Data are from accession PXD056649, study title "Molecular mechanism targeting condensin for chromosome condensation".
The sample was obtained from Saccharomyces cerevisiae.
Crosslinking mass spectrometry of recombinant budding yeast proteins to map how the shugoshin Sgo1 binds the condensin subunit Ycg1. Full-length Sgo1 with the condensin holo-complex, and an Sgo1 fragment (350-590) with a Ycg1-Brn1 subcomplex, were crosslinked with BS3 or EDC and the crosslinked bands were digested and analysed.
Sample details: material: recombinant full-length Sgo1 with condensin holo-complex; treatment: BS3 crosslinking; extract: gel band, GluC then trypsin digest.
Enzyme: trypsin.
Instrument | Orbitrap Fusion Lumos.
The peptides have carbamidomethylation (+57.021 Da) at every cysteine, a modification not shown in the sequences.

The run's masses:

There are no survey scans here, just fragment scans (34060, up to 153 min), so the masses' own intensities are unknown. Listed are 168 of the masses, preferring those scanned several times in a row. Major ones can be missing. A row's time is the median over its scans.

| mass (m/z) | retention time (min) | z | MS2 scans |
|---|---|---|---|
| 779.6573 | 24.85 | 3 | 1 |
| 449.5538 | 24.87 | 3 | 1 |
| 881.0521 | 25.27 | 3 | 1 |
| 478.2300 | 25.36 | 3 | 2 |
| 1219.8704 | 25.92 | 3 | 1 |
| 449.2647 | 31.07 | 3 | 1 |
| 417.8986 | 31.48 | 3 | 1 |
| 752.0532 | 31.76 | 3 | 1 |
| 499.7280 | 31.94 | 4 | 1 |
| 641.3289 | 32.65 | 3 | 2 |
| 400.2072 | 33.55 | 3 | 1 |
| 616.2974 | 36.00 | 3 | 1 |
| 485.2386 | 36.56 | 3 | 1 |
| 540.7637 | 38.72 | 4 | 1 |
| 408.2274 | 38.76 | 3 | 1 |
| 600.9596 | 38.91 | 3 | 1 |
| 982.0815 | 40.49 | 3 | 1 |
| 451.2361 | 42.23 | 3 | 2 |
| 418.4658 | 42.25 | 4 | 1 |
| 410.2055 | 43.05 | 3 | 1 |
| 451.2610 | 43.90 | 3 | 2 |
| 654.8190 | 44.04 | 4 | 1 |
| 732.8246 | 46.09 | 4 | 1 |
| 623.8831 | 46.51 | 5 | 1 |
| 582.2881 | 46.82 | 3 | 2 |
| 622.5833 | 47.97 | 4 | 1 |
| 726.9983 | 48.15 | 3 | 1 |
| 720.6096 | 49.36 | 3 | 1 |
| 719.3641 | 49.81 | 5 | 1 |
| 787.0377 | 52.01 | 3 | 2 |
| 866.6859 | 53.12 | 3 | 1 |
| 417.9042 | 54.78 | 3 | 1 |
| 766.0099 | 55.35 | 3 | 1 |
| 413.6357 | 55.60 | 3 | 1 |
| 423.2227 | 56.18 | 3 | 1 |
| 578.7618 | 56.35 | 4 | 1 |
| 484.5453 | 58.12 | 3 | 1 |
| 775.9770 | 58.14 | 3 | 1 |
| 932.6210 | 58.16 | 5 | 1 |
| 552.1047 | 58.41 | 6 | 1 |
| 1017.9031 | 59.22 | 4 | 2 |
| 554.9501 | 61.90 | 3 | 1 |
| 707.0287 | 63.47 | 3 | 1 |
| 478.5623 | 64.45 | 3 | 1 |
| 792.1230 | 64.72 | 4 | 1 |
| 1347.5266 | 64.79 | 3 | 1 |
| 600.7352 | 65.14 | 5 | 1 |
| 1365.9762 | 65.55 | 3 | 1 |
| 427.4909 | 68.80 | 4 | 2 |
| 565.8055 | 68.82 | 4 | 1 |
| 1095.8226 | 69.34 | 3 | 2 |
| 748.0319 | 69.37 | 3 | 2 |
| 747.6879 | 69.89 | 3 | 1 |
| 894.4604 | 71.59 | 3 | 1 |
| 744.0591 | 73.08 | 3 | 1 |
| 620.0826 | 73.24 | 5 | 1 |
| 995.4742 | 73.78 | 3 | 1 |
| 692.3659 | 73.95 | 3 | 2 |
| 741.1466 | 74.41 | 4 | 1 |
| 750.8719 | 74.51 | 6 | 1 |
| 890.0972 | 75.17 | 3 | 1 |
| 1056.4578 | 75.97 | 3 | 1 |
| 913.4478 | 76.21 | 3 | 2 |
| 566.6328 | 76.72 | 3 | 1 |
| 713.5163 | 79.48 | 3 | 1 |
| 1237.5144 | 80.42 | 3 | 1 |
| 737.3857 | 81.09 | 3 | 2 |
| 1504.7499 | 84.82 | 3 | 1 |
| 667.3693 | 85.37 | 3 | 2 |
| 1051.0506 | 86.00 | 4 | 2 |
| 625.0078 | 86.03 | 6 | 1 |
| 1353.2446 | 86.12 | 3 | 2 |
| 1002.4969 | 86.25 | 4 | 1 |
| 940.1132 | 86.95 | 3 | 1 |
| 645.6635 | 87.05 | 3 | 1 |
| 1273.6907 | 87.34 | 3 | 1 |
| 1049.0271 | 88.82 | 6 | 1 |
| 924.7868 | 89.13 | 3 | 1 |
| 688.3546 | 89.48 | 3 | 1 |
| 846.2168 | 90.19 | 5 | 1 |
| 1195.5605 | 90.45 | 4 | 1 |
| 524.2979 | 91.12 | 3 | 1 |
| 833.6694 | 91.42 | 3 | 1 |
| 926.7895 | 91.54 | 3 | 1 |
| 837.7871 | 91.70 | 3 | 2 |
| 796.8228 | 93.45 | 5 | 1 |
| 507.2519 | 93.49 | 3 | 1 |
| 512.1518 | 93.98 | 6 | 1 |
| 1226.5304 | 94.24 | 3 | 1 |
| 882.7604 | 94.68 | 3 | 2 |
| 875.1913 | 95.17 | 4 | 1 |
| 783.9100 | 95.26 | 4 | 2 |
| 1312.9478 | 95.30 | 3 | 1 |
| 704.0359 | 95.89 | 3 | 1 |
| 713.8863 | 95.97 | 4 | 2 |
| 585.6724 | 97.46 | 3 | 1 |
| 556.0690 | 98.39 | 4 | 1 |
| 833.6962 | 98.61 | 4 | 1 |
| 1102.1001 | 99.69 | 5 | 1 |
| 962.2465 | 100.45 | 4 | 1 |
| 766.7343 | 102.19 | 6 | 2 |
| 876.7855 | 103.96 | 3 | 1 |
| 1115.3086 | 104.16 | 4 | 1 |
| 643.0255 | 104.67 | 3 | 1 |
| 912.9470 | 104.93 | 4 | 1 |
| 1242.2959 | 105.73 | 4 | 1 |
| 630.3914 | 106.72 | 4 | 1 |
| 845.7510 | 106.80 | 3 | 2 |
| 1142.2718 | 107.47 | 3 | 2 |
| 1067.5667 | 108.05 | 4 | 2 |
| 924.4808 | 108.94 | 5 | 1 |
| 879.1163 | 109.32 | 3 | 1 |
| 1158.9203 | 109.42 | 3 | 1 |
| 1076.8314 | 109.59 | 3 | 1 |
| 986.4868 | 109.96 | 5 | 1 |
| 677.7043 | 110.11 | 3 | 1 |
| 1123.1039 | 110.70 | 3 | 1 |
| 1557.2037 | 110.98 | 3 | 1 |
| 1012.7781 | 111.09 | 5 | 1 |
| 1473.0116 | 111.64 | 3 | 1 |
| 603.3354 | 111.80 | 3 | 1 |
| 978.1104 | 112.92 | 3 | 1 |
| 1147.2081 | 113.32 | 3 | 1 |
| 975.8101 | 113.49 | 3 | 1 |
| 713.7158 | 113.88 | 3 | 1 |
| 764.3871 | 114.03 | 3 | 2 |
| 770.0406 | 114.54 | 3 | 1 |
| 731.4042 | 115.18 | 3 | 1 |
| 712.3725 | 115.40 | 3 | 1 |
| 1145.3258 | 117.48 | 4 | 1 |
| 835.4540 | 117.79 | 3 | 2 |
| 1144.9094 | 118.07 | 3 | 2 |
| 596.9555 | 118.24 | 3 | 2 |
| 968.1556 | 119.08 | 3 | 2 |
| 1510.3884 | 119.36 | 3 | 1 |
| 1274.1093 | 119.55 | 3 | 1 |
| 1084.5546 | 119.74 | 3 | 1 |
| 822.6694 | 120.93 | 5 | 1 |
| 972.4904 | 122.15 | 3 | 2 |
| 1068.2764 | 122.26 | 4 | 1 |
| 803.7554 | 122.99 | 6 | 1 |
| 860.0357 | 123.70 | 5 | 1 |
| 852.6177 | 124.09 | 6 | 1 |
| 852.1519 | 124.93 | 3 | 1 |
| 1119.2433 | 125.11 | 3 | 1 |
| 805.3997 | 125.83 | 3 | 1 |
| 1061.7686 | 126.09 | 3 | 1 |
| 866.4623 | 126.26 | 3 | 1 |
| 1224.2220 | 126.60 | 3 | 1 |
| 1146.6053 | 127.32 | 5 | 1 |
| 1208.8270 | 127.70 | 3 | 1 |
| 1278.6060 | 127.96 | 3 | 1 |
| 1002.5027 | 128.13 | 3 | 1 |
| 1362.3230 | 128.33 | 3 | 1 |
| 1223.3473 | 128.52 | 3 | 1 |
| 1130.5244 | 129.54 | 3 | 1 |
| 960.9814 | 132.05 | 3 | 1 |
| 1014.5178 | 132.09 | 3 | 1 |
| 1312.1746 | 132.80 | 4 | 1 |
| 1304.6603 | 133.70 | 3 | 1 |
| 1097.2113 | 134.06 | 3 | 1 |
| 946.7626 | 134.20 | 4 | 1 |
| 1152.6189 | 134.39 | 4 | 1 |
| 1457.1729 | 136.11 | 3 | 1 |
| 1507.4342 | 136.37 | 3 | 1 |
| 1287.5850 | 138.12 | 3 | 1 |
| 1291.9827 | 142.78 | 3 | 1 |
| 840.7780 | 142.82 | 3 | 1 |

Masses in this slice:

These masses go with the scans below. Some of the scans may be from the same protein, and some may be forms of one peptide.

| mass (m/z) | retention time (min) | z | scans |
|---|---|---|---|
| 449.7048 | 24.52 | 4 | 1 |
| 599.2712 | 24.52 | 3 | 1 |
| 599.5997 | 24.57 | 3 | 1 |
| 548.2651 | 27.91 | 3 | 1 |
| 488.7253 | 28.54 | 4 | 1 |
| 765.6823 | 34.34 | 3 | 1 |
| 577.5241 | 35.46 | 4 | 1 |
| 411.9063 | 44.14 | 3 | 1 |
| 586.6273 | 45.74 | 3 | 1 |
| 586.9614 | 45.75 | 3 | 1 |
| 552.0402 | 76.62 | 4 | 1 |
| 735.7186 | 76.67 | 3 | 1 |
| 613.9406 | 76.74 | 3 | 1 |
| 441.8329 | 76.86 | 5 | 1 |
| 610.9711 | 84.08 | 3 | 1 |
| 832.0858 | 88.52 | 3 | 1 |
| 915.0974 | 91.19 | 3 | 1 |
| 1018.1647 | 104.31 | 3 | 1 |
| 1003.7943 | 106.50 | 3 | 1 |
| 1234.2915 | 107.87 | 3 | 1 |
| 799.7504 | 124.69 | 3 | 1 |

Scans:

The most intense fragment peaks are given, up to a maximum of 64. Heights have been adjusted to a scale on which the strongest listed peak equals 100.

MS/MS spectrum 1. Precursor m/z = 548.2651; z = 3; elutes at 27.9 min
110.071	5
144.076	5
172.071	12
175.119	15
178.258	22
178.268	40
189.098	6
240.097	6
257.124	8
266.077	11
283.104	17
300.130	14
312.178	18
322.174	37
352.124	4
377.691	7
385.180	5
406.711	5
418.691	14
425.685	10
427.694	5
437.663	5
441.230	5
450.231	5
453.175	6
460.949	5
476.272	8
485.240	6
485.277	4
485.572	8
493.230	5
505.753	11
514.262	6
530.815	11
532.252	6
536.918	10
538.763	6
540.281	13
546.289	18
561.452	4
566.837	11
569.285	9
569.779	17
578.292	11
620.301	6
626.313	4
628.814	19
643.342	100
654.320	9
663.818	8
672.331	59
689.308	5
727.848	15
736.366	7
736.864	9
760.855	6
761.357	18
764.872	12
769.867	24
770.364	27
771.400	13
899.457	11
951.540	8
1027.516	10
Top hit: NGQSTQQQQPPHHR [secure]
Marked peaks: 643.342 (y5); 672.331 (y11^2+); 322.174 (y5^2+); 628.814 (y10^2+); 312.178 (y2); 546.289 (y4); 283.104 (b3-NH3); 569.779 (y9-NH3^2+); 175.119 (y1); 727.848 (y12-NH3^2+); 300.130 (b3); 771.400 (y6); 172.071 (b2); 764.872 (y13^2+); 899.457 (y7); 505.753 (y8-NH3^2+); 578.292 (y9^2+); 1027.516 (y8); 736.864 (y12^2+ iso1); 257.124 (internal QQ); 663.818 (y11-NH3^2+); 377.691 (y6-NH3^2+); 736.366 (y12^2+); 514.262 (y8^2+); 620.301 (y10-NH3^2+); 144.076 (a2); 385.180 (internal QQQ); 450.231 (y7^2+); 110.071 (imm. H); 626.313 (y5-NH3)

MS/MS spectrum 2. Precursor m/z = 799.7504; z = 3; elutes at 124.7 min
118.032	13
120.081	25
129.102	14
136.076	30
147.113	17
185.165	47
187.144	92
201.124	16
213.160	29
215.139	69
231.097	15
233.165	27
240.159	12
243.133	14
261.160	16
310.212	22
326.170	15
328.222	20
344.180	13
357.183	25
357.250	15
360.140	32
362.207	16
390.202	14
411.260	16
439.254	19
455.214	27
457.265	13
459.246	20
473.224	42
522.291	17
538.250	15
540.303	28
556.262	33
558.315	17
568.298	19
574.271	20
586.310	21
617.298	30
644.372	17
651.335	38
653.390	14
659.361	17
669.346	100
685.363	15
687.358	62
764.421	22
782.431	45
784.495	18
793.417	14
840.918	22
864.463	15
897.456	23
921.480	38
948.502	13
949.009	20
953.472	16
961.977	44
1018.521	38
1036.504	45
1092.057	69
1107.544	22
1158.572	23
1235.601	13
Top hit: TLFIELFDFINKNDENSPLK [secure]
Marked peaks: 187.144 (a2); 1092.057 (y18^2+); 215.139 (b2); 961.977 (y16^2+); 1018.521 (y17^2+); 120.081 (imm. F); 897.456 (y15^2+); 1158.572 (y10); 840.918 (y14^2+); 147.113 (y1); 362.207 (b3); 953.472 (y16-NH3^2+); 357.250 (y3); 390.202 (internal FIE); 129.102 (y1-H2O)

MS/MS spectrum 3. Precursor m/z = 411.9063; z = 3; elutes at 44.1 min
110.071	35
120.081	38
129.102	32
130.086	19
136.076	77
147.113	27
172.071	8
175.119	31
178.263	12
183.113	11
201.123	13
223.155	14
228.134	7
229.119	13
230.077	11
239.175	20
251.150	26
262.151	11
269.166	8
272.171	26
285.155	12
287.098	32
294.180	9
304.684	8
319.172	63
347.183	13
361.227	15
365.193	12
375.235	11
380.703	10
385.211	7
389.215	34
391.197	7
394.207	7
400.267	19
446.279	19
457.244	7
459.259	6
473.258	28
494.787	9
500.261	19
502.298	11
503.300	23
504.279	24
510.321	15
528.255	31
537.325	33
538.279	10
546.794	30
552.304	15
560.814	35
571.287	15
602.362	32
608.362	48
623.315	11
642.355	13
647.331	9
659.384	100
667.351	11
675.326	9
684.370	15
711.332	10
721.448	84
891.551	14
Top hit: IDNGILAHKPR [secure]
Marked peaks: 721.448 (y6); 608.362 (y5); 560.814 (y10^2+); 110.071 (imm. H); 537.325 (y4); 287.098 (internal DNG); 175.119 (y1); 473.258 (b9-NH3^2+); 272.171 (y2); 503.300 (y9^2+); 446.279 (y8^2+); 400.267 (y3); 552.304 (y10-NH3^2+); 361.227 (y6^2+); 891.551 (y8); 229.119 (b2); 201.123 (a2); 285.155 (internal NGI); 494.787 (y9-NH3^2+); 304.684 (y5^2+); 269.166 (y4^2+)

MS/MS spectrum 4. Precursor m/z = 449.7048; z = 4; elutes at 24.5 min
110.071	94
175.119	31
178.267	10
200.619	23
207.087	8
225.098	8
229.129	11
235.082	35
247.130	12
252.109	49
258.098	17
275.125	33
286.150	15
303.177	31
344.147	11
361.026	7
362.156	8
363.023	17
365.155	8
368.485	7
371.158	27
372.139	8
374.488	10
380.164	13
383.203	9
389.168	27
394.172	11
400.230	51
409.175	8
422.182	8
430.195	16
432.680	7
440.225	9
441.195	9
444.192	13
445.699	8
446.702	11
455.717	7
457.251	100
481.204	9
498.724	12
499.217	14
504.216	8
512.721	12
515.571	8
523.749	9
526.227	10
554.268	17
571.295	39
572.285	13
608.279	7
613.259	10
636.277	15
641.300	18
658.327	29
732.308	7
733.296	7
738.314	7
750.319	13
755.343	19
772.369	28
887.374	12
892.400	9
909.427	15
Top hit: NHHHSHHHNSNGPQR [secure]
Marked peaks: 457.251 (y4); 110.071 (imm. H); 400.230 (y3); 252.109 (b2); 571.295 (y5); 235.082 (b2-NH3); 275.125 (internal HH); 175.119 (y1); 303.177 (y2); 658.327 (y6); 772.369 (y7); 371.158 (b3-H2O); 389.168 (b3); 200.619 (y3^2+); 755.343 (y7-NH3); 641.300 (y6-NH3); 554.268 (y5-NH3); 286.150 (y5^2+); 909.427 (y8); 499.217 (internal HHHS); 444.192 (b7^2+); 750.319 (b6); 380.164 (b9^3+); 247.130 (internal HH-CO); 887.374 (b7); 512.721 (b8^2+); 344.147 (internal HHS-H2O); 229.129 (y4^2+); 446.702 (y8-NH3^2+); 526.227 (b4); 613.259 (b5); 892.400 (y8-NH3); 523.749 (y9^2+); 383.203 (y3-NH3); 440.225 (y4-NH3); 362.156 (internal HHS); 372.139 (b3-NH3); 225.098 (internal HS); 515.571 (y13^3+); 207.087 (internal HS-H2O); 409.175 (b10^3+); 738.314 (b13-H2O^2+); 733.296 (b6-NH3); 732.308 (b6-H2O)

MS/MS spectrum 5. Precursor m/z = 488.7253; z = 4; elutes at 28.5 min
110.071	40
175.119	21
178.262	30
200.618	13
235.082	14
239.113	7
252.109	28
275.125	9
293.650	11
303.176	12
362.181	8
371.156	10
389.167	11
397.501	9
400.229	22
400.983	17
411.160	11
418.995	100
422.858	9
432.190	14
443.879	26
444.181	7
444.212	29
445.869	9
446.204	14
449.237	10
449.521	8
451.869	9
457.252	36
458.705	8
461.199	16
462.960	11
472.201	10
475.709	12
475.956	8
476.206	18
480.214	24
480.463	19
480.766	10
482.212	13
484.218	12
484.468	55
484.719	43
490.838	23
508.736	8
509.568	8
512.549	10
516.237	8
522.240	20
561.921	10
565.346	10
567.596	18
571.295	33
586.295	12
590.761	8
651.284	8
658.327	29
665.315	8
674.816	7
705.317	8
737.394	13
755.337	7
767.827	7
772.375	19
Against scan 4, the neutral mass is about 156.08 Da heavier. Recurring here: that scan's y1, y2, y3, y3^2+, y4, y5, y6 and y7. Shifted by that mass, divided by the ion's charge: scan 4's b7^2+ to 522.240 (b8^2+ here), b8^2+ to 590.761 (b9^2+ here), b9^3+ to 432.190 (b10^3+ here).
Top hit: RNHHHSHHHNSNGPQR [probable]
Marked peaks: 484.468 (parent-NH3^4+); 484.719 (parent-NH3^4+ iso1); 110.071 (imm. H); 457.252 (y4); 571.295 (y5); 658.327 (y6); 400.229 (y3); 175.119 (y1); 522.240 (b8^2+); 772.375 (y7); 446.204 (y8-H2O^2+); 432.190 (b10^3+); 200.618 (y3^2+); 484.218 (parent-H2O^4+); 303.176 (y2); 389.167 (internal NHH); 590.761 (b9^2+); 767.827 (b13-H2O^2+); 755.337 (y7-NH3)

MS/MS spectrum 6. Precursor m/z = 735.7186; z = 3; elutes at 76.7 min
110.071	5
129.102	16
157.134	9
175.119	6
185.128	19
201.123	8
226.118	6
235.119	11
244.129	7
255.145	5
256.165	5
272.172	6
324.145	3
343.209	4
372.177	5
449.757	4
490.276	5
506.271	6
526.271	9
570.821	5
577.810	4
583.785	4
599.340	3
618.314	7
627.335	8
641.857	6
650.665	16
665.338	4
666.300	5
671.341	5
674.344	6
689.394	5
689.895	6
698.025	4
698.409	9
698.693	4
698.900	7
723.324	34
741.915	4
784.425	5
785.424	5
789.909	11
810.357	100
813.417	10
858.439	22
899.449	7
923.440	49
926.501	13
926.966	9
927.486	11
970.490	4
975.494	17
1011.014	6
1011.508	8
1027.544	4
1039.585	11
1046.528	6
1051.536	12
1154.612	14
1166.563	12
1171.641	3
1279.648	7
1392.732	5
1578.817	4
Top hit: LAAPHHWLLDKLSGCYAPR [secure]
Marked peaks: 810.357 (y7); 923.440 (y8); 723.324 (y6); 858.439 (y14^2+); 185.128 (b2); 975.494 (y16^2+); 650.665 (y16^3+); 1154.612 (b10); 926.501 (b8); 1166.563 (y10); 1051.536 (y9); 789.909 (y13^2+); 235.119 (internal PH); 1039.585 (b9); 813.417 (b7); 926.966 (y15^2+); 157.134 (a2); 526.271 (y9^2+); 1011.508 (y17^2+ iso1); 627.335 (b6); 201.123 (internal LS); 244.129 (internal DK); 1279.648 (y11); 506.271 (y4); 272.172 (y2); 689.895 (b12-H2O^2+ iso1); 1011.014 (y17^2+); 1046.528 (y18^2+); 674.344 (y17^3+); 641.857 (b11^2+); 175.119 (y1); 1392.732 (y12); 256.165 (b3); 689.394 (b12-H2O^2+); 666.300 (y5); 110.071 (imm. H); 255.145 (y2-NH3); 785.424 (a7); 784.425 (internal PHHWLL); 372.177 (internal PHH); 671.341 (internal PHHWL); 490.276 (b5); 698.025 (y18^3+); 343.209 (y3); 1578.817 (y13); 577.810 (b10^2+); 583.785 (y10^2+); 741.915 (b13^2+); 599.340 (a6); 324.145 (internal HW)

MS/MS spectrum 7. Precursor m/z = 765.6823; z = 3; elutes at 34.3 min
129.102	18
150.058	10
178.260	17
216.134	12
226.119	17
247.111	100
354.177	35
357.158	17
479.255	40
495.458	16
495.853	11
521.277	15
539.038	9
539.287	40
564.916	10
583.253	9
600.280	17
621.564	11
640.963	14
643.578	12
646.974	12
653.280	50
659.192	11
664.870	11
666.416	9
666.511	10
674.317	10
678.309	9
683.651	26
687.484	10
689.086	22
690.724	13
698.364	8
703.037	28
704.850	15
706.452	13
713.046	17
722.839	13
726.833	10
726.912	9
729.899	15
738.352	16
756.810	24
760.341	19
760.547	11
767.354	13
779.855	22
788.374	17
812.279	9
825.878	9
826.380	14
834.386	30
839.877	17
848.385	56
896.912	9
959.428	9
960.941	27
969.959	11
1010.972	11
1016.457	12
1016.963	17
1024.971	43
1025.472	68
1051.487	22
Top hit: SKYHNHFHHNQQHPQQPM [secure]
Marked peaks: 247.111 (y2); 1025.472 (b16^2+ iso1); 848.385 (b13^2+); 1024.971 (b16^2+); 354.177 (internal PQQ); 960.941 (b15^2+); 1051.487 (b8); 779.855 (b12^2+); 839.877 (b13-NH3^2+); 1016.963 (b16-NH3^2+ iso1); 600.280 (y5); 357.158 (y3-H2O); 767.354 (b6); 1016.457 (b16-NH3^2+); 216.134 (b2); 150.058 (y1); 896.912 (b14^2+); 583.253 (y5-NH3)

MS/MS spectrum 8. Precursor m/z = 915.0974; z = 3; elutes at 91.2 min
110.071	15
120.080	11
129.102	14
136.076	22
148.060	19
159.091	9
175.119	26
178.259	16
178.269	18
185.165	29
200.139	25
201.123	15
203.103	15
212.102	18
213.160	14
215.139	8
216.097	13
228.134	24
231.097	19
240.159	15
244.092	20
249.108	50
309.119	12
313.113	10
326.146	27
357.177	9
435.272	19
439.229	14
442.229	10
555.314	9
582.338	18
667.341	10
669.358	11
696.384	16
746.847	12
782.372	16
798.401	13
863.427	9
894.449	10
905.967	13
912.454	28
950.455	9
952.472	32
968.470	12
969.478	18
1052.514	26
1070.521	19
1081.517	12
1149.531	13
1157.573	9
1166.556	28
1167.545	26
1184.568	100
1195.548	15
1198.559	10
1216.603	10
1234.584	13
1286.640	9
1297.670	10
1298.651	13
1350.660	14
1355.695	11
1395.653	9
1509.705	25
Top hit: ALLHFNSEGTNPNNPSGSLLNESTTE [probable]
Marked peaks: 1184.568 (b11); 249.108 (y2); 1166.556 (b11-H2O); 912.454 (b8); 326.146 (internal NPN); 1167.545 (b11-NH3); 1052.514 (b10-H2O); 1509.705 (b14); 200.139 (internal LN-CO); 228.134 (internal LN); 244.092 (internal NE); 148.060 (y1); 1070.521 (b10); 231.097 (y2-H2O); 435.272 (b4); 212.102 (internal NP); 582.338 (b5); 969.478 (b9); 696.384 (b6); 110.071 (imm. H); 201.123 (internal SL); 203.103 (internal TT); 216.097 (internal TN); 1234.584 (y12); 746.847 (b14-NH3^2+); 120.080 (imm. F); 442.229 (internal PSGSL); 894.449 (b8-H2O); 555.314 (internal PSGSLL); 357.177 (internal LNE); 1395.653 (b13)

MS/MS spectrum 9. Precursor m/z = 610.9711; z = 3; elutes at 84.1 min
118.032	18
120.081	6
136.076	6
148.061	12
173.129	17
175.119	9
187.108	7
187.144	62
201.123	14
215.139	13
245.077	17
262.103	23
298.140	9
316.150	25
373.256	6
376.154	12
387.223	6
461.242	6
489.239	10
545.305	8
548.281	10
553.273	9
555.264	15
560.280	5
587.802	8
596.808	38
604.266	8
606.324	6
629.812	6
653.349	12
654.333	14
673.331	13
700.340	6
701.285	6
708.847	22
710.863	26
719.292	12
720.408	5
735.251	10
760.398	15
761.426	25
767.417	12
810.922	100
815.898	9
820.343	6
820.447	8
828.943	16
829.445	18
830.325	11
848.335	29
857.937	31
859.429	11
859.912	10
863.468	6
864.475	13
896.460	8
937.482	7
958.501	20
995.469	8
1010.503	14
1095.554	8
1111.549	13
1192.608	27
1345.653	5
Top hit: LSDVASFTNELVNHER [secure]
Marked peaks: 316.150 (b3); 708.847 (y12^2+); 173.129 (a2); 555.264 (y4); 1010.503 (y8); 201.123 (b2); 654.333 (y5); 1111.549 (y9); 673.331 (y11^2+); 767.417 (y6); 175.119 (y1); 815.898 (y14^2+); 298.140 (b3-H2O); 896.460 (y7); 629.812 (y10^2+); 120.081 (imm. F); 700.340 (y12-NH3^2+); 1345.653 (y11)

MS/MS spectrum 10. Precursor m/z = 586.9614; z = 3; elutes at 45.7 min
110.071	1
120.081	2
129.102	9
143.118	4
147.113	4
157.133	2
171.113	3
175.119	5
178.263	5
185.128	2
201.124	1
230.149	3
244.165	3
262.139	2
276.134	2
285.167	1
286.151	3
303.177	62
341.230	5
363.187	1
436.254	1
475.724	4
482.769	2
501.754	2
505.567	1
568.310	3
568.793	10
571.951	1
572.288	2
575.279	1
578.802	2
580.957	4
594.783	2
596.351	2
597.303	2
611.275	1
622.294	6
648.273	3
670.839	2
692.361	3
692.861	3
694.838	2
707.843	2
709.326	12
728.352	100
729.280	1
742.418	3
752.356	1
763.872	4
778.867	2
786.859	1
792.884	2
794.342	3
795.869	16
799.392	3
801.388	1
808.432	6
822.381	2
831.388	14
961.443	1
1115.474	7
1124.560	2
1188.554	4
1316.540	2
Top hit: ALRPTGPDRGDGFDQR picked at isotope +1 [secure]
Marked peaks: 728.352 (b14^2+); 303.177 (y2); 709.326 (y13^2+); 568.793 (b11^2+); 808.432 (b8); 622.294 (y5); 175.119 (y1); 341.230 (b3); 475.724 (y8^2+); 580.957 (parent-NH3^3+); 794.342 (y7); 286.151 (y2-NH3); 596.351 (b6); 157.133 (a2); 185.128 (b2); 120.081 (imm. F); 482.769 (b9^2+); 670.839 (b13^2+); 778.867 (y14-NH3^2+); 597.303 (b12^2+); 285.167 (y2-H2O)

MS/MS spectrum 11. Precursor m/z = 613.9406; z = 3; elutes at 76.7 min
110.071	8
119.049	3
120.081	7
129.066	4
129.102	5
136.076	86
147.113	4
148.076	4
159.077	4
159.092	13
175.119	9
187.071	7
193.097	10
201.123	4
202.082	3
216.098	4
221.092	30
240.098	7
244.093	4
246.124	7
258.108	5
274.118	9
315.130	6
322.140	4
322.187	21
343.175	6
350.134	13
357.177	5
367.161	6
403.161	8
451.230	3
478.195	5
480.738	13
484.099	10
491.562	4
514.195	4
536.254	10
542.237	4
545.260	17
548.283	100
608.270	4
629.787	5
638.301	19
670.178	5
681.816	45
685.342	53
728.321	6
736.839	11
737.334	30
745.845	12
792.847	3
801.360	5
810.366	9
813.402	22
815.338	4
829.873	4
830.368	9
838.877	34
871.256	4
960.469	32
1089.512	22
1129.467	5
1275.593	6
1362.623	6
Top hit: YGEQSWEFQHPEFR [secure]
Marked peaks: 548.283 (y4); 136.076 (imm. Y); 685.342 (y5); 681.816 (y10^2+); 838.877 (y13^2+); 960.469 (y7); 737.334 (y11-NH3^2+); 221.092 (b2); 1089.512 (y8); 813.402 (y6); 322.187 (y2); 638.301 (y9^2+); 545.260 (y8^2+); 350.134 (b3); 159.092 (imm. W); 480.738 (y7^2+); 745.845 (y11^2+); 736.839 (y11-H2O^2+); 193.097 (a2); 536.254 (y8-H2O^2+); 830.368 (y13-NH3^2+); 175.119 (y1); 274.118 (internal SW); 810.366 (y12^2+); 110.071 (imm. H); 403.161 (internal SWE); 240.098 (internal EQ-H2O); 187.071 (internal GE); 246.124 (internal SW-CO); 120.081 (imm. F); 1275.593 (y9); 1362.623 (y10); 315.130 (internal GEQ); 343.175 (y5^2+); 801.360 (y12-H2O^2+); 629.787 (y9-NH3^2+); 258.108 (internal EQ); 478.195 (b4); 829.873 (y13-H2O^2+); 322.140 (a3); 216.098 (internal QS); 608.270 (parent-NH3^3+); 542.237 (internal EFQH); 159.077 (internal GE-CO); 451.230 (y3)

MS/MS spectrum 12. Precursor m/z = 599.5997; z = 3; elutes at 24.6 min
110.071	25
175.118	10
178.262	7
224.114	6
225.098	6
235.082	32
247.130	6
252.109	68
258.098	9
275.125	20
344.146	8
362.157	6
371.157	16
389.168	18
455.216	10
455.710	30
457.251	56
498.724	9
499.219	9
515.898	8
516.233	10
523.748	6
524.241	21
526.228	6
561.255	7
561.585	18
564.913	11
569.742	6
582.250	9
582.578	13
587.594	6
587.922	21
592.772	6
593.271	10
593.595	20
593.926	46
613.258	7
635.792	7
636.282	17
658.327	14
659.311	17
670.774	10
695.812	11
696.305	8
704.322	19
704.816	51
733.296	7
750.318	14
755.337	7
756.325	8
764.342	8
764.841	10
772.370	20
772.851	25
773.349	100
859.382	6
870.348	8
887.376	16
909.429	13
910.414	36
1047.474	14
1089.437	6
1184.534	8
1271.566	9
Relative to scan 4, the neutral mass is about 0.99 Da heavier. Recurring here: that scan's b2, b3, b4, b5, b6, b7, y1 and y4. Moved by the same mass, divided by the ion's charge: scan 4's y6 to 659.311, y7 to 773.349, y8 to 910.414, y9^2+ to 524.241, y13^3+ to 515.898.
Top hit: NHHHSHHHNSN[Deamidated]GPQR [secure]
Marked peaks: 773.349 (y7); 252.109 (b2); 457.251 (y4); 704.816 (y12^2+); 593.926 (parent-NH3^3+); 910.414 (y8); 235.082 (b2-NH3); 455.710 (y8^2+); 110.071 (imm. H); 524.241 (y9^2+); 593.595 (parent-H2O^3+); 275.125 (internal HH); 389.168 (b3); 561.585 (y14^3+); 659.311 (y6); 636.282 (y11^2+); 371.157 (b3-H2O); 887.376 (b7); 1047.474 (y9); 750.318 (b6); 695.812 (y12-H2O^2+); 764.841 (y13-H2O^2+ iso1); 516.233 (y13^3+ iso1); 175.118 (y1); 670.774 (b11^2+); 499.219 (internal HHHS); 1271.566 (y11); 756.325 (y7-NH3); 1184.534 (y10); 764.342 (y13-H2O^2+); 515.898 (y13^3+); 696.305 (y12-NH3^2+); 344.146 (internal HHS-H2O); 870.348 (b7-NH3); 733.296 (b6-NH3); 613.258 (b5); 755.337 (y7-H2O); 859.382 (a7); 569.742 (b9^2+); 362.157 (internal HHS); 224.114 (a2); 526.228 (b4); 247.130 (internal HH-CO); 225.098 (internal HS); 592.772 (y10^2+)

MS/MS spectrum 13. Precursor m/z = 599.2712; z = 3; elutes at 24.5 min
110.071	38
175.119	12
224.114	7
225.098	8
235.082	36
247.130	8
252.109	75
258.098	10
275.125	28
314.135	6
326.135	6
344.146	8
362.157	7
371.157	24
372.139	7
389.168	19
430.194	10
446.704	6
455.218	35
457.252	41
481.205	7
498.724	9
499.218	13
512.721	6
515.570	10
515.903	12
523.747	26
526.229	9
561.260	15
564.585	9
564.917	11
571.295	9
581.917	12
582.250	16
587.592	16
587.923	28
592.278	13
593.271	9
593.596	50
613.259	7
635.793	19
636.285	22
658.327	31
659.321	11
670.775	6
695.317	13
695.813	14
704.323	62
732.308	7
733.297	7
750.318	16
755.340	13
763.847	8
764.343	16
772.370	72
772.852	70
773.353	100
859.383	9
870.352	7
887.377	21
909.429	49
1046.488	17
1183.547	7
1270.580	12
Same neutral mass as scan 4, in a different charge state and at about the same time. Recurring here: scan 4's y1, y4, y5, y6, y7, y8, y9^2+ and y13^3+.
Top hit: NHHHSHHHNSNGPQR [secure]
Marked peaks: 773.353 (y13^2+ iso1); 252.109 (b2); 772.370 (y7); 772.852 (y13^2+); 704.323 (y12^2+); 593.596 (parent-NH3^3+); 909.429 (y8); 457.252 (y4); 110.071 (imm. H); 235.082 (b2-NH3); 455.218 (y8^2+); 658.327 (y6); 275.125 (internal HH); 523.747 (y9^2+); 371.157 (b3-H2O); 887.377 (b7); 635.793 (y11^2+); 389.168 (b3); 1046.488 (y9); 764.343 (y13-NH3^2+); 750.318 (b6); 561.260 (y14^3+); 695.813 (y12-NH3^2+); 695.317 (y12-H2O^2+); 499.218 (internal HHHS); 592.278 (y10^2+); 755.340 (y7-NH3); 175.119 (y1); 515.903 (y13^3+ iso1); 1270.580 (y11); 515.570 (y13^3+); 593.271 (parent-H2O^3+); 859.383 (a7); 526.229 (b4); 571.295 (y5); 247.130 (internal HH-CO); 763.847 (y13-H2O^2+); 344.146 (internal HHS-H2O); 225.098 (internal HS); 613.259 (b5); 372.139 (b3-NH3); 224.114 (a2); 1183.547 (y10); 362.157 (internal HHS); 870.352 (b7-NH3); 732.308 (b6-H2O); 733.297 (b6-NH3); 512.721 (b8^2+); 446.704 (y8-NH3^2+)

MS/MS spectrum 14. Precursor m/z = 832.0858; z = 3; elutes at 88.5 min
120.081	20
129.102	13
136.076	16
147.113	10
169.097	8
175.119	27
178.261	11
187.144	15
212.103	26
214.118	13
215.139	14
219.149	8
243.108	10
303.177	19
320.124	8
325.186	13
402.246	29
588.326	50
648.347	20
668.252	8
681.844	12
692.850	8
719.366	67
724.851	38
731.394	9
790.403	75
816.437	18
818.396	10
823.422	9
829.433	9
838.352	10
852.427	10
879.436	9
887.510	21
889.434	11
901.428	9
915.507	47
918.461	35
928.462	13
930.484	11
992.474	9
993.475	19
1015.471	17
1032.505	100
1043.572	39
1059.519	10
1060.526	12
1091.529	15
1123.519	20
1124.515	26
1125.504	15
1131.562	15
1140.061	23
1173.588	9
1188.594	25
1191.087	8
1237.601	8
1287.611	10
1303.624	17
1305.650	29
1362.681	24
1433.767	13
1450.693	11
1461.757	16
Top hit: LTYNRPAVQFDGVNQAMWVQR picked at isotope +1 [secure]
Marked peaks: 1032.505 (y8); 790.403 (y6); 719.366 (y5); 588.326 (y4); 915.507 (b8); 1043.572 (b9); 918.461 (y7); 1305.650 (b11); 402.246 (y3); 175.119 (y1); 1188.594 (y10); 1362.681 (b12); 1140.061 (y19^2+); 887.510 (a8); 120.081 (imm. F); 648.347 (b5); 303.177 (y2); 816.437 (b7); 1303.624 (y11); 1015.471 (y8-NH3); 136.076 (imm. Y); 1461.757 (b13); 187.144 (a2); 215.139 (b2); 214.118 (internal VN); 681.844 (b12^2+); 1450.693 (y12); 852.427 (b15^2+); 243.108 (internal NQ); 901.428 (y7-NH3); 879.436 (b16-NH3^2+); 320.124 (internal FDG); 169.097 (internal PA)

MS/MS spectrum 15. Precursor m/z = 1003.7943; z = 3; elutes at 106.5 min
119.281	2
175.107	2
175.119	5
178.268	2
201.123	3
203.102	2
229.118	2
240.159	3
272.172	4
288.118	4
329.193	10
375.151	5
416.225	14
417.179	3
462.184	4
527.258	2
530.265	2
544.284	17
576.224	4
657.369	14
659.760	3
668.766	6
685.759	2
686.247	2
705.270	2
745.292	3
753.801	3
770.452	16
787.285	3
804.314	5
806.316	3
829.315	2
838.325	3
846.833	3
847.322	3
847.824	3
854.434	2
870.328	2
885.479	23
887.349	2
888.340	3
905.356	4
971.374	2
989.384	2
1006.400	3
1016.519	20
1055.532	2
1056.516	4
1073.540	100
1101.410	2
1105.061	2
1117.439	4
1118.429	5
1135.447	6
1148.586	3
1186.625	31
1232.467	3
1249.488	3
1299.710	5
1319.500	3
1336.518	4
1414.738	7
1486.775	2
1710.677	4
Top hit: TTGDSNNNTTENSSTADLLGMDLLQSGPR [secure]
Marked peaks: 1073.540 (y10); 1186.625 (y11); 885.479 (y8); 1016.519 (y9); 544.284 (y5); 770.452 (y7); 416.225 (y4); 657.369 (y6); 329.193 (y3); 1414.738 (y13); 1135.447 (b11); 1299.710 (y12); 1118.429 (b11-NH3); 375.151 (b4); 175.119 (y1); 804.314 (b8); 576.224 (b6); 905.356 (b9); 1117.439 (b11-H2O); 272.172 (y2); 462.184 (b5); 1056.516 (y10-NH3); 288.118 (internal TAD); 1710.677 (b17); 1336.518 (b13); 1249.488 (b12); 201.123 (internal DL-CO); 787.285 (b8-NH3); 888.340 (b9-NH3); 1319.500 (b13-NH3); 1006.400 (b10); 417.179 (internal LGMD); 1232.467 (b12-NH3); 887.349 (b9-H2O); 989.384 (b10-NH3); 175.107 (a2); 229.118 (internal DL); 203.102 (b2); 1055.532 (y10-H2O); 527.258 (y5-NH3)

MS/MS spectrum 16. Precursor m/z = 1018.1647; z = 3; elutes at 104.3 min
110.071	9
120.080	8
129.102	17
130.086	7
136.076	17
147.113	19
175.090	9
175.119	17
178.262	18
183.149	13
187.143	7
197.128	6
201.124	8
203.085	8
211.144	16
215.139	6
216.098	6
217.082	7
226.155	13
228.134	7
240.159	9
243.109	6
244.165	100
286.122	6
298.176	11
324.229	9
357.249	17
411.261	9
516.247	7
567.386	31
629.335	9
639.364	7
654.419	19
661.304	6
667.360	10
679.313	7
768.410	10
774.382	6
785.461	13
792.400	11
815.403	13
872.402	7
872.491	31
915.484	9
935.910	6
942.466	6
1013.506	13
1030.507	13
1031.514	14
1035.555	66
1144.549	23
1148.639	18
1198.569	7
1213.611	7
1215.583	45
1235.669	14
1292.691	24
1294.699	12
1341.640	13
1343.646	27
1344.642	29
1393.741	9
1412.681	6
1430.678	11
Top hit: MATLLHTFDNAQSNDTGSIYSMSPIIPK [secure]
Marked peaks: 244.165 (y2); 1035.555 (y9); 1215.583 (b11); 567.386 (y5); 872.491 (y8); 1344.642 (b12 iso1); 1343.646 (b12); 1292.691 (y12); 1144.549 (b10); 147.113 (y1); 654.419 (y6); 1148.639 (y10); 129.102 (y1-H2O); 136.076 (imm. Y); 357.249 (y3); 211.144 (internal PI); 1031.514 (b9 iso1); 1235.669 (y11); 226.155 (y2-H2O); 183.149 (internal PI-CO); 785.461 (y7); 1030.507 (b9); 298.176 (internal SPI); 1430.678 (b13); 768.410 (b7); 667.360 (b6); 915.484 (b8); 324.229 (internal PII); 1393.741 (y13); 175.090 (a2); 411.261 (internal SPII); 110.071 (imm. H); 120.080 (imm. F); 203.085 (b2); 201.124 (internal SI); 130.086 (y1-NH3); 639.364 (a6); 217.082 (internal DT); 187.143 (internal TL-CO); 215.139 (internal TL); 197.128 (internal TL-H2O); 216.098 (internal QS); 286.122 (b3-H2O)

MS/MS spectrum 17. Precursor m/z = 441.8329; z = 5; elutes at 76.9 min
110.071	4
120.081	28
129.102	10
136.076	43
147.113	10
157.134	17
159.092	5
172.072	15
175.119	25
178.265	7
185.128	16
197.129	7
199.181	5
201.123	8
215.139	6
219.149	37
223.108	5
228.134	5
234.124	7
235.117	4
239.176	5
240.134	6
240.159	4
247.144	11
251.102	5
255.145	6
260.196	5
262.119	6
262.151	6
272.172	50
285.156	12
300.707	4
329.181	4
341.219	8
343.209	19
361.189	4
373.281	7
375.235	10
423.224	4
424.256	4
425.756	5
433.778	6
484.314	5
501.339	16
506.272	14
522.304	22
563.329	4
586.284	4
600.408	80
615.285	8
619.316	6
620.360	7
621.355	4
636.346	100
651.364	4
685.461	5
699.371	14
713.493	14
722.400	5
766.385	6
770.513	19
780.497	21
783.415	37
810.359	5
The same neutral mass as scan 6, in a different charge state and at about the same time. Shared peaks include that scan's b2, y1, y2, y3, y4 and y7.
Top hit: LAAPHHWLLDKLSGCYAPR [probable]
Marked peaks: 272.172 (y2); 136.076 (imm. Y); 175.119 (y1); 343.209 (y3); 157.134 (a2); 185.128 (b2); 506.272 (y4); 240.134 (internal AAP); 255.145 (y2-NH3); 159.092 (imm. W); 810.359 (y7); 110.071 (imm. H)

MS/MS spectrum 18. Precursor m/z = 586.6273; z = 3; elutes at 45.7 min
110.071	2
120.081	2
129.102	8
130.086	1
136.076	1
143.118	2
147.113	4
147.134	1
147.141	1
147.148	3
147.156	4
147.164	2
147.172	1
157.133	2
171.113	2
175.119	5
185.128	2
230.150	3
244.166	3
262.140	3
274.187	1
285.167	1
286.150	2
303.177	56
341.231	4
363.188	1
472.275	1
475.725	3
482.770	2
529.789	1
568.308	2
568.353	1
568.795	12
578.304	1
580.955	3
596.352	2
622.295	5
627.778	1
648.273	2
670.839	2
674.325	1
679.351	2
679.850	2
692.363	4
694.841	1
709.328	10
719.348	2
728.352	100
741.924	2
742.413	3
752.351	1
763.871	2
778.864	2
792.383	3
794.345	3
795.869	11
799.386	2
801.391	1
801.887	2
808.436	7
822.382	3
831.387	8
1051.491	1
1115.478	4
Top hit: ALRPTGPDRGDGFDQR [secure]
Marked peaks: 728.352 (b14^2+); 303.177 (y2); 568.795 (b11^2+); 709.328 (y13^2+); 808.436 (b8); 622.295 (y5); 175.119 (y1); 341.231 (b3); 475.725 (y8^2+); 792.383 (b15^2+); 580.955 (parent-NH3^3+); 794.345 (y7); 157.133 (a2); 596.352 (b6); 482.770 (b9^2+); 286.150 (y2-NH3); 670.839 (b13^2+); 719.348 (b14-H2O^2+); 778.864 (y14-NH3^2+); 120.081 (imm. F); 185.128 (b2); 285.167 (y2-H2O)

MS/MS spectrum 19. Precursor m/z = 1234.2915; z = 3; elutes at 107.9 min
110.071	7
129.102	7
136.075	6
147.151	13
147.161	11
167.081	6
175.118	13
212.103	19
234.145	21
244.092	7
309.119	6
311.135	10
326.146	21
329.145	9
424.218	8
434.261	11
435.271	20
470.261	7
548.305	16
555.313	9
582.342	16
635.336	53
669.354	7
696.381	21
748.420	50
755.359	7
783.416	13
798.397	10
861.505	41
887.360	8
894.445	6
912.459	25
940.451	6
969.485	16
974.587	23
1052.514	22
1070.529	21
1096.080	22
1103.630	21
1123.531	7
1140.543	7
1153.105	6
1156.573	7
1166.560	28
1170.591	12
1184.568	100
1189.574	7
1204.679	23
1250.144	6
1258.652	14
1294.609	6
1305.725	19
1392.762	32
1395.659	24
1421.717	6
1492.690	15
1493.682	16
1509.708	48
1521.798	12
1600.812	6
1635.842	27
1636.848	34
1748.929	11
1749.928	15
Top hit: ALLHFNSEGTNPNNPSGSLLNESTTELLLSNTVSK picked at isotope +2 [secure]
Marked peaks: 1184.568 (b11); 635.336 (y6); 748.420 (y7); 1509.708 (b14); 861.505 (y8); 1636.848 (y15 iso1); 1392.762 (y13); 1166.560 (b11-H2O); 1635.842 (y15); 912.459 (b8); 1395.659 (b13); 974.587 (y9); 1204.679 (y11); 1052.514 (b10-H2O); 1103.630 (y10); 326.146 (internal NPN); 696.381 (b6); 1070.529 (b10); 234.145 (y2); 435.271 (b4); 212.103 (internal NP); 1305.725 (y12); 1493.682 (b14-NH3 iso1); 548.305 (y5); 582.342 (b5); 969.485 (b9); 1492.690 (b14-NH3); 1749.928 (y16 iso1); 783.416 (b7); 1521.798 (y14); 434.261 (y4); 1748.929 (y16); 329.145 (internal PSGS); 555.313 (internal PSGSLL); 110.071 (imm. H); 1156.573 (a11); 755.359 (b14^2+); 244.092 (internal NE); 470.261 (internal LLNE); 129.102 (y1-H2O); 894.445 (b8-H2O)

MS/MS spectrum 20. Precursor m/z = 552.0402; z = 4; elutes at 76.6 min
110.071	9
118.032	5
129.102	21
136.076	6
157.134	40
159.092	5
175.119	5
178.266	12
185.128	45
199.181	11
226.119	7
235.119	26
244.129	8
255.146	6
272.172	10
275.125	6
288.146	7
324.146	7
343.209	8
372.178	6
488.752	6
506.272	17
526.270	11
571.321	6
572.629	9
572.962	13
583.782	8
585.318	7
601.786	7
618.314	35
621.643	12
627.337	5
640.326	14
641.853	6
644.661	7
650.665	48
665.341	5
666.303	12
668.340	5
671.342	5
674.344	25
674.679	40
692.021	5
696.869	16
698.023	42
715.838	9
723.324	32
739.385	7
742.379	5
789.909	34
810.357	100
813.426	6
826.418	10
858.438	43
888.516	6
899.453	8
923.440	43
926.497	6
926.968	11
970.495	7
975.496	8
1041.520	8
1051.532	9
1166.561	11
The same neutral mass as scan 6, at another charge and at about the same time. Recurring here: that scan's y10^2+, y13^2+, y14^2+, y15^2+, y16^2+, y16^3+, y17^3+ and y18^3+.
Top hit: LAAPHHWLLDKLSGCYAPR [secure]
Marked peaks: 810.357 (y7); 650.665 (y16^3+); 185.128 (b2); 858.438 (y14^2+); 923.440 (y8); 698.023 (y18^3+); 157.134 (a2); 674.679 (y17^3+ iso1); 618.314 (y15^3+); 789.909 (y13^2+); 723.324 (y6); 235.119 (internal PH); 674.344 (y17^3+); 506.272 (y4); 696.869 (y12^2+); 640.326 (y11^2+); 572.962 (y14^3+ iso1); 666.303 (y5); 1166.561 (y10); 926.968 (y15^2+); 526.270 (y9^2+); 272.172 (y2); 1051.532 (y9); 572.629 (y14^3+); 110.071 (imm. H); 975.496 (y16^2+); 343.209 (y3); 244.129 (internal DK); 583.782 (y10^2+); 324.146 (internal HW); 275.125 (internal HH); 372.178 (internal PHH); 255.146 (y2-NH3); 926.497 (b8); 136.076 (imm. Y); 641.853 (b11^2+); 627.337 (b6); 159.092 (imm. W); 671.342 (internal PHHWL); 175.119 (y1)

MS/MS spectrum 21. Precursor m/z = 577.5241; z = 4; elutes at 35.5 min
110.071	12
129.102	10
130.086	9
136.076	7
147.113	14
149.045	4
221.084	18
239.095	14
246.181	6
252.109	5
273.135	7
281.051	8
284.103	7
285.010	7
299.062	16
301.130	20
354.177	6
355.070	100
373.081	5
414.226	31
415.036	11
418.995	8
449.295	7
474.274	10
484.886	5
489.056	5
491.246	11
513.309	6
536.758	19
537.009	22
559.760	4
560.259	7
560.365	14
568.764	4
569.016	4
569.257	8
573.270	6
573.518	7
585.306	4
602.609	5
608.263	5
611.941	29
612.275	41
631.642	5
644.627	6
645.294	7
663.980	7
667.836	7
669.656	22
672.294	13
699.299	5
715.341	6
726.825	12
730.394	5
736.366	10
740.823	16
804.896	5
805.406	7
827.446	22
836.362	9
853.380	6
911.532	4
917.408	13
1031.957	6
Top hit: YHNHFHHNQQHPQQPMVK [secure]
Marked peaks: 612.275 (b14^3+ iso1); 414.226 (y7^2+); 611.941 (b14^3+); 669.656 (y16^3+); 827.446 (y7); 537.009 (y17^4+ iso1); 301.130 (b2); 536.758 (y17^4+); 740.823 (b11^2+); 147.113 (y1); 917.408 (b14^2+); 672.294 (b10^2+); 110.071 (imm. H); 491.246 (y12^3+); 129.102 (y1-H2O); 474.274 (y4); 736.366 (y12^2+); 130.086 (y1-NH3); 836.362 (b6); 569.257 (b13^3+); 573.518 (parent-NH3^4+ iso1); 136.076 (imm. Y); 667.836 (y11^2+); 273.135 (a2); 853.380 (b13^2+); 246.181 (y2); 573.270 (parent-NH3^4+); 354.177 (internal PQQ); 715.341 (y17^3+); 252.109 (internal HN); 804.896 (y13^2+); 730.394 (y6); 699.299 (b5); 608.263 (b9^2+); 631.642 (y15^3+); 585.306 (y5-NH3)

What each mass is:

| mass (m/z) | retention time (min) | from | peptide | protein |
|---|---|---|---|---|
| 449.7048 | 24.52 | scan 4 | NHHHSHHHNSNGPQR | SRO9 |
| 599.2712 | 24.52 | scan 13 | NHHHSHHHNSNGPQR | SRO9 |
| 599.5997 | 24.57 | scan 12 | NHHHSHHHNSN[Deamidated]GPQR | SRO9 |
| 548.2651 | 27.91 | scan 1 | NGQSTQQQQPPHHR | SRO9 |
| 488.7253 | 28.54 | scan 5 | RNHHHSHHHNSNGPQR | SRO9 |
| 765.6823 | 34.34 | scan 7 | SKYHNHFHHNQQHPQQPM | SRO9 |
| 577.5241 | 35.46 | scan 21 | YHNHFHHNQQHPQQPMVK | SRO9 |
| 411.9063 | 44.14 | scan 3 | IDNGILAHKPR | THO2 |
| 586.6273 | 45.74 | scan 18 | ALRPTGPDRGDGFDQR | THO2 |
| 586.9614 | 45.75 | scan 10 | ALRPTGPDRGDGFDQR picked at isotope +1 | THO2 |
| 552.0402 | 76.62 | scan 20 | LAAPHHWLLDKLSGCYAPR | RPS4B |
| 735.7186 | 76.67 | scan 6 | LAAPHHWLLDKLSGCYAPR | RPS4B |
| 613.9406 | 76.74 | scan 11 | YGEQSWEFQHPEFR | SKN7 |
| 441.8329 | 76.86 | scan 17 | LAAPHHWLLDKLSGCYAPR | RPS4B |
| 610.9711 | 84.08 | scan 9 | LSDVASFTNELVNHER | THO2 |
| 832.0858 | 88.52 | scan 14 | LTYNRPAVQFDGVNQAMWVQR picked at isotope +1 | THO2 |
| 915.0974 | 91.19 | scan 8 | ALLHFNSEGTNPNNPSGSLLNESTTE | SKN7 |
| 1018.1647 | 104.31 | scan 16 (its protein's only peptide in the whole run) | MATLLHTFDNAQSNDTGSIYSMSPIIPK | DUF1 (rests on one peptide) |
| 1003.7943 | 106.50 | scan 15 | TTGDSNNNTTENSSTADLLGMDLLQSGPR | SKN7 |
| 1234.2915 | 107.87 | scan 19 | ALLHFNSEGTNPNNPSGSLLNESTTELLLSNTVSK picked at isotope +2 | SKN7 |
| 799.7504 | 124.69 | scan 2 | TLFIELFDFINKNDENSPLK | THO2 |

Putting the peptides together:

- Scans 1, 4, 5, 7, 12, 13 and 21: 5 peptides of RNA-binding protein SRO9 (SRO9, P25567). These scans cover residues 163-191 and 228-247 of its 434 residues.
- Scans 2, 3, 9, 10, 14 and 18: 5 peptides of THO complex subunit 2 (THO2, P53552). These scans cover residues 63-98, 474-484, 710-730 and 1465-1480 of its 1597 residues.
- Scans 8, 11, 15 and 19: 4 peptides of Transcription factor SKN7 (SKN7, P38889). These scans cover residues 13-41, 162-175 and 203-237 of its 622 residues.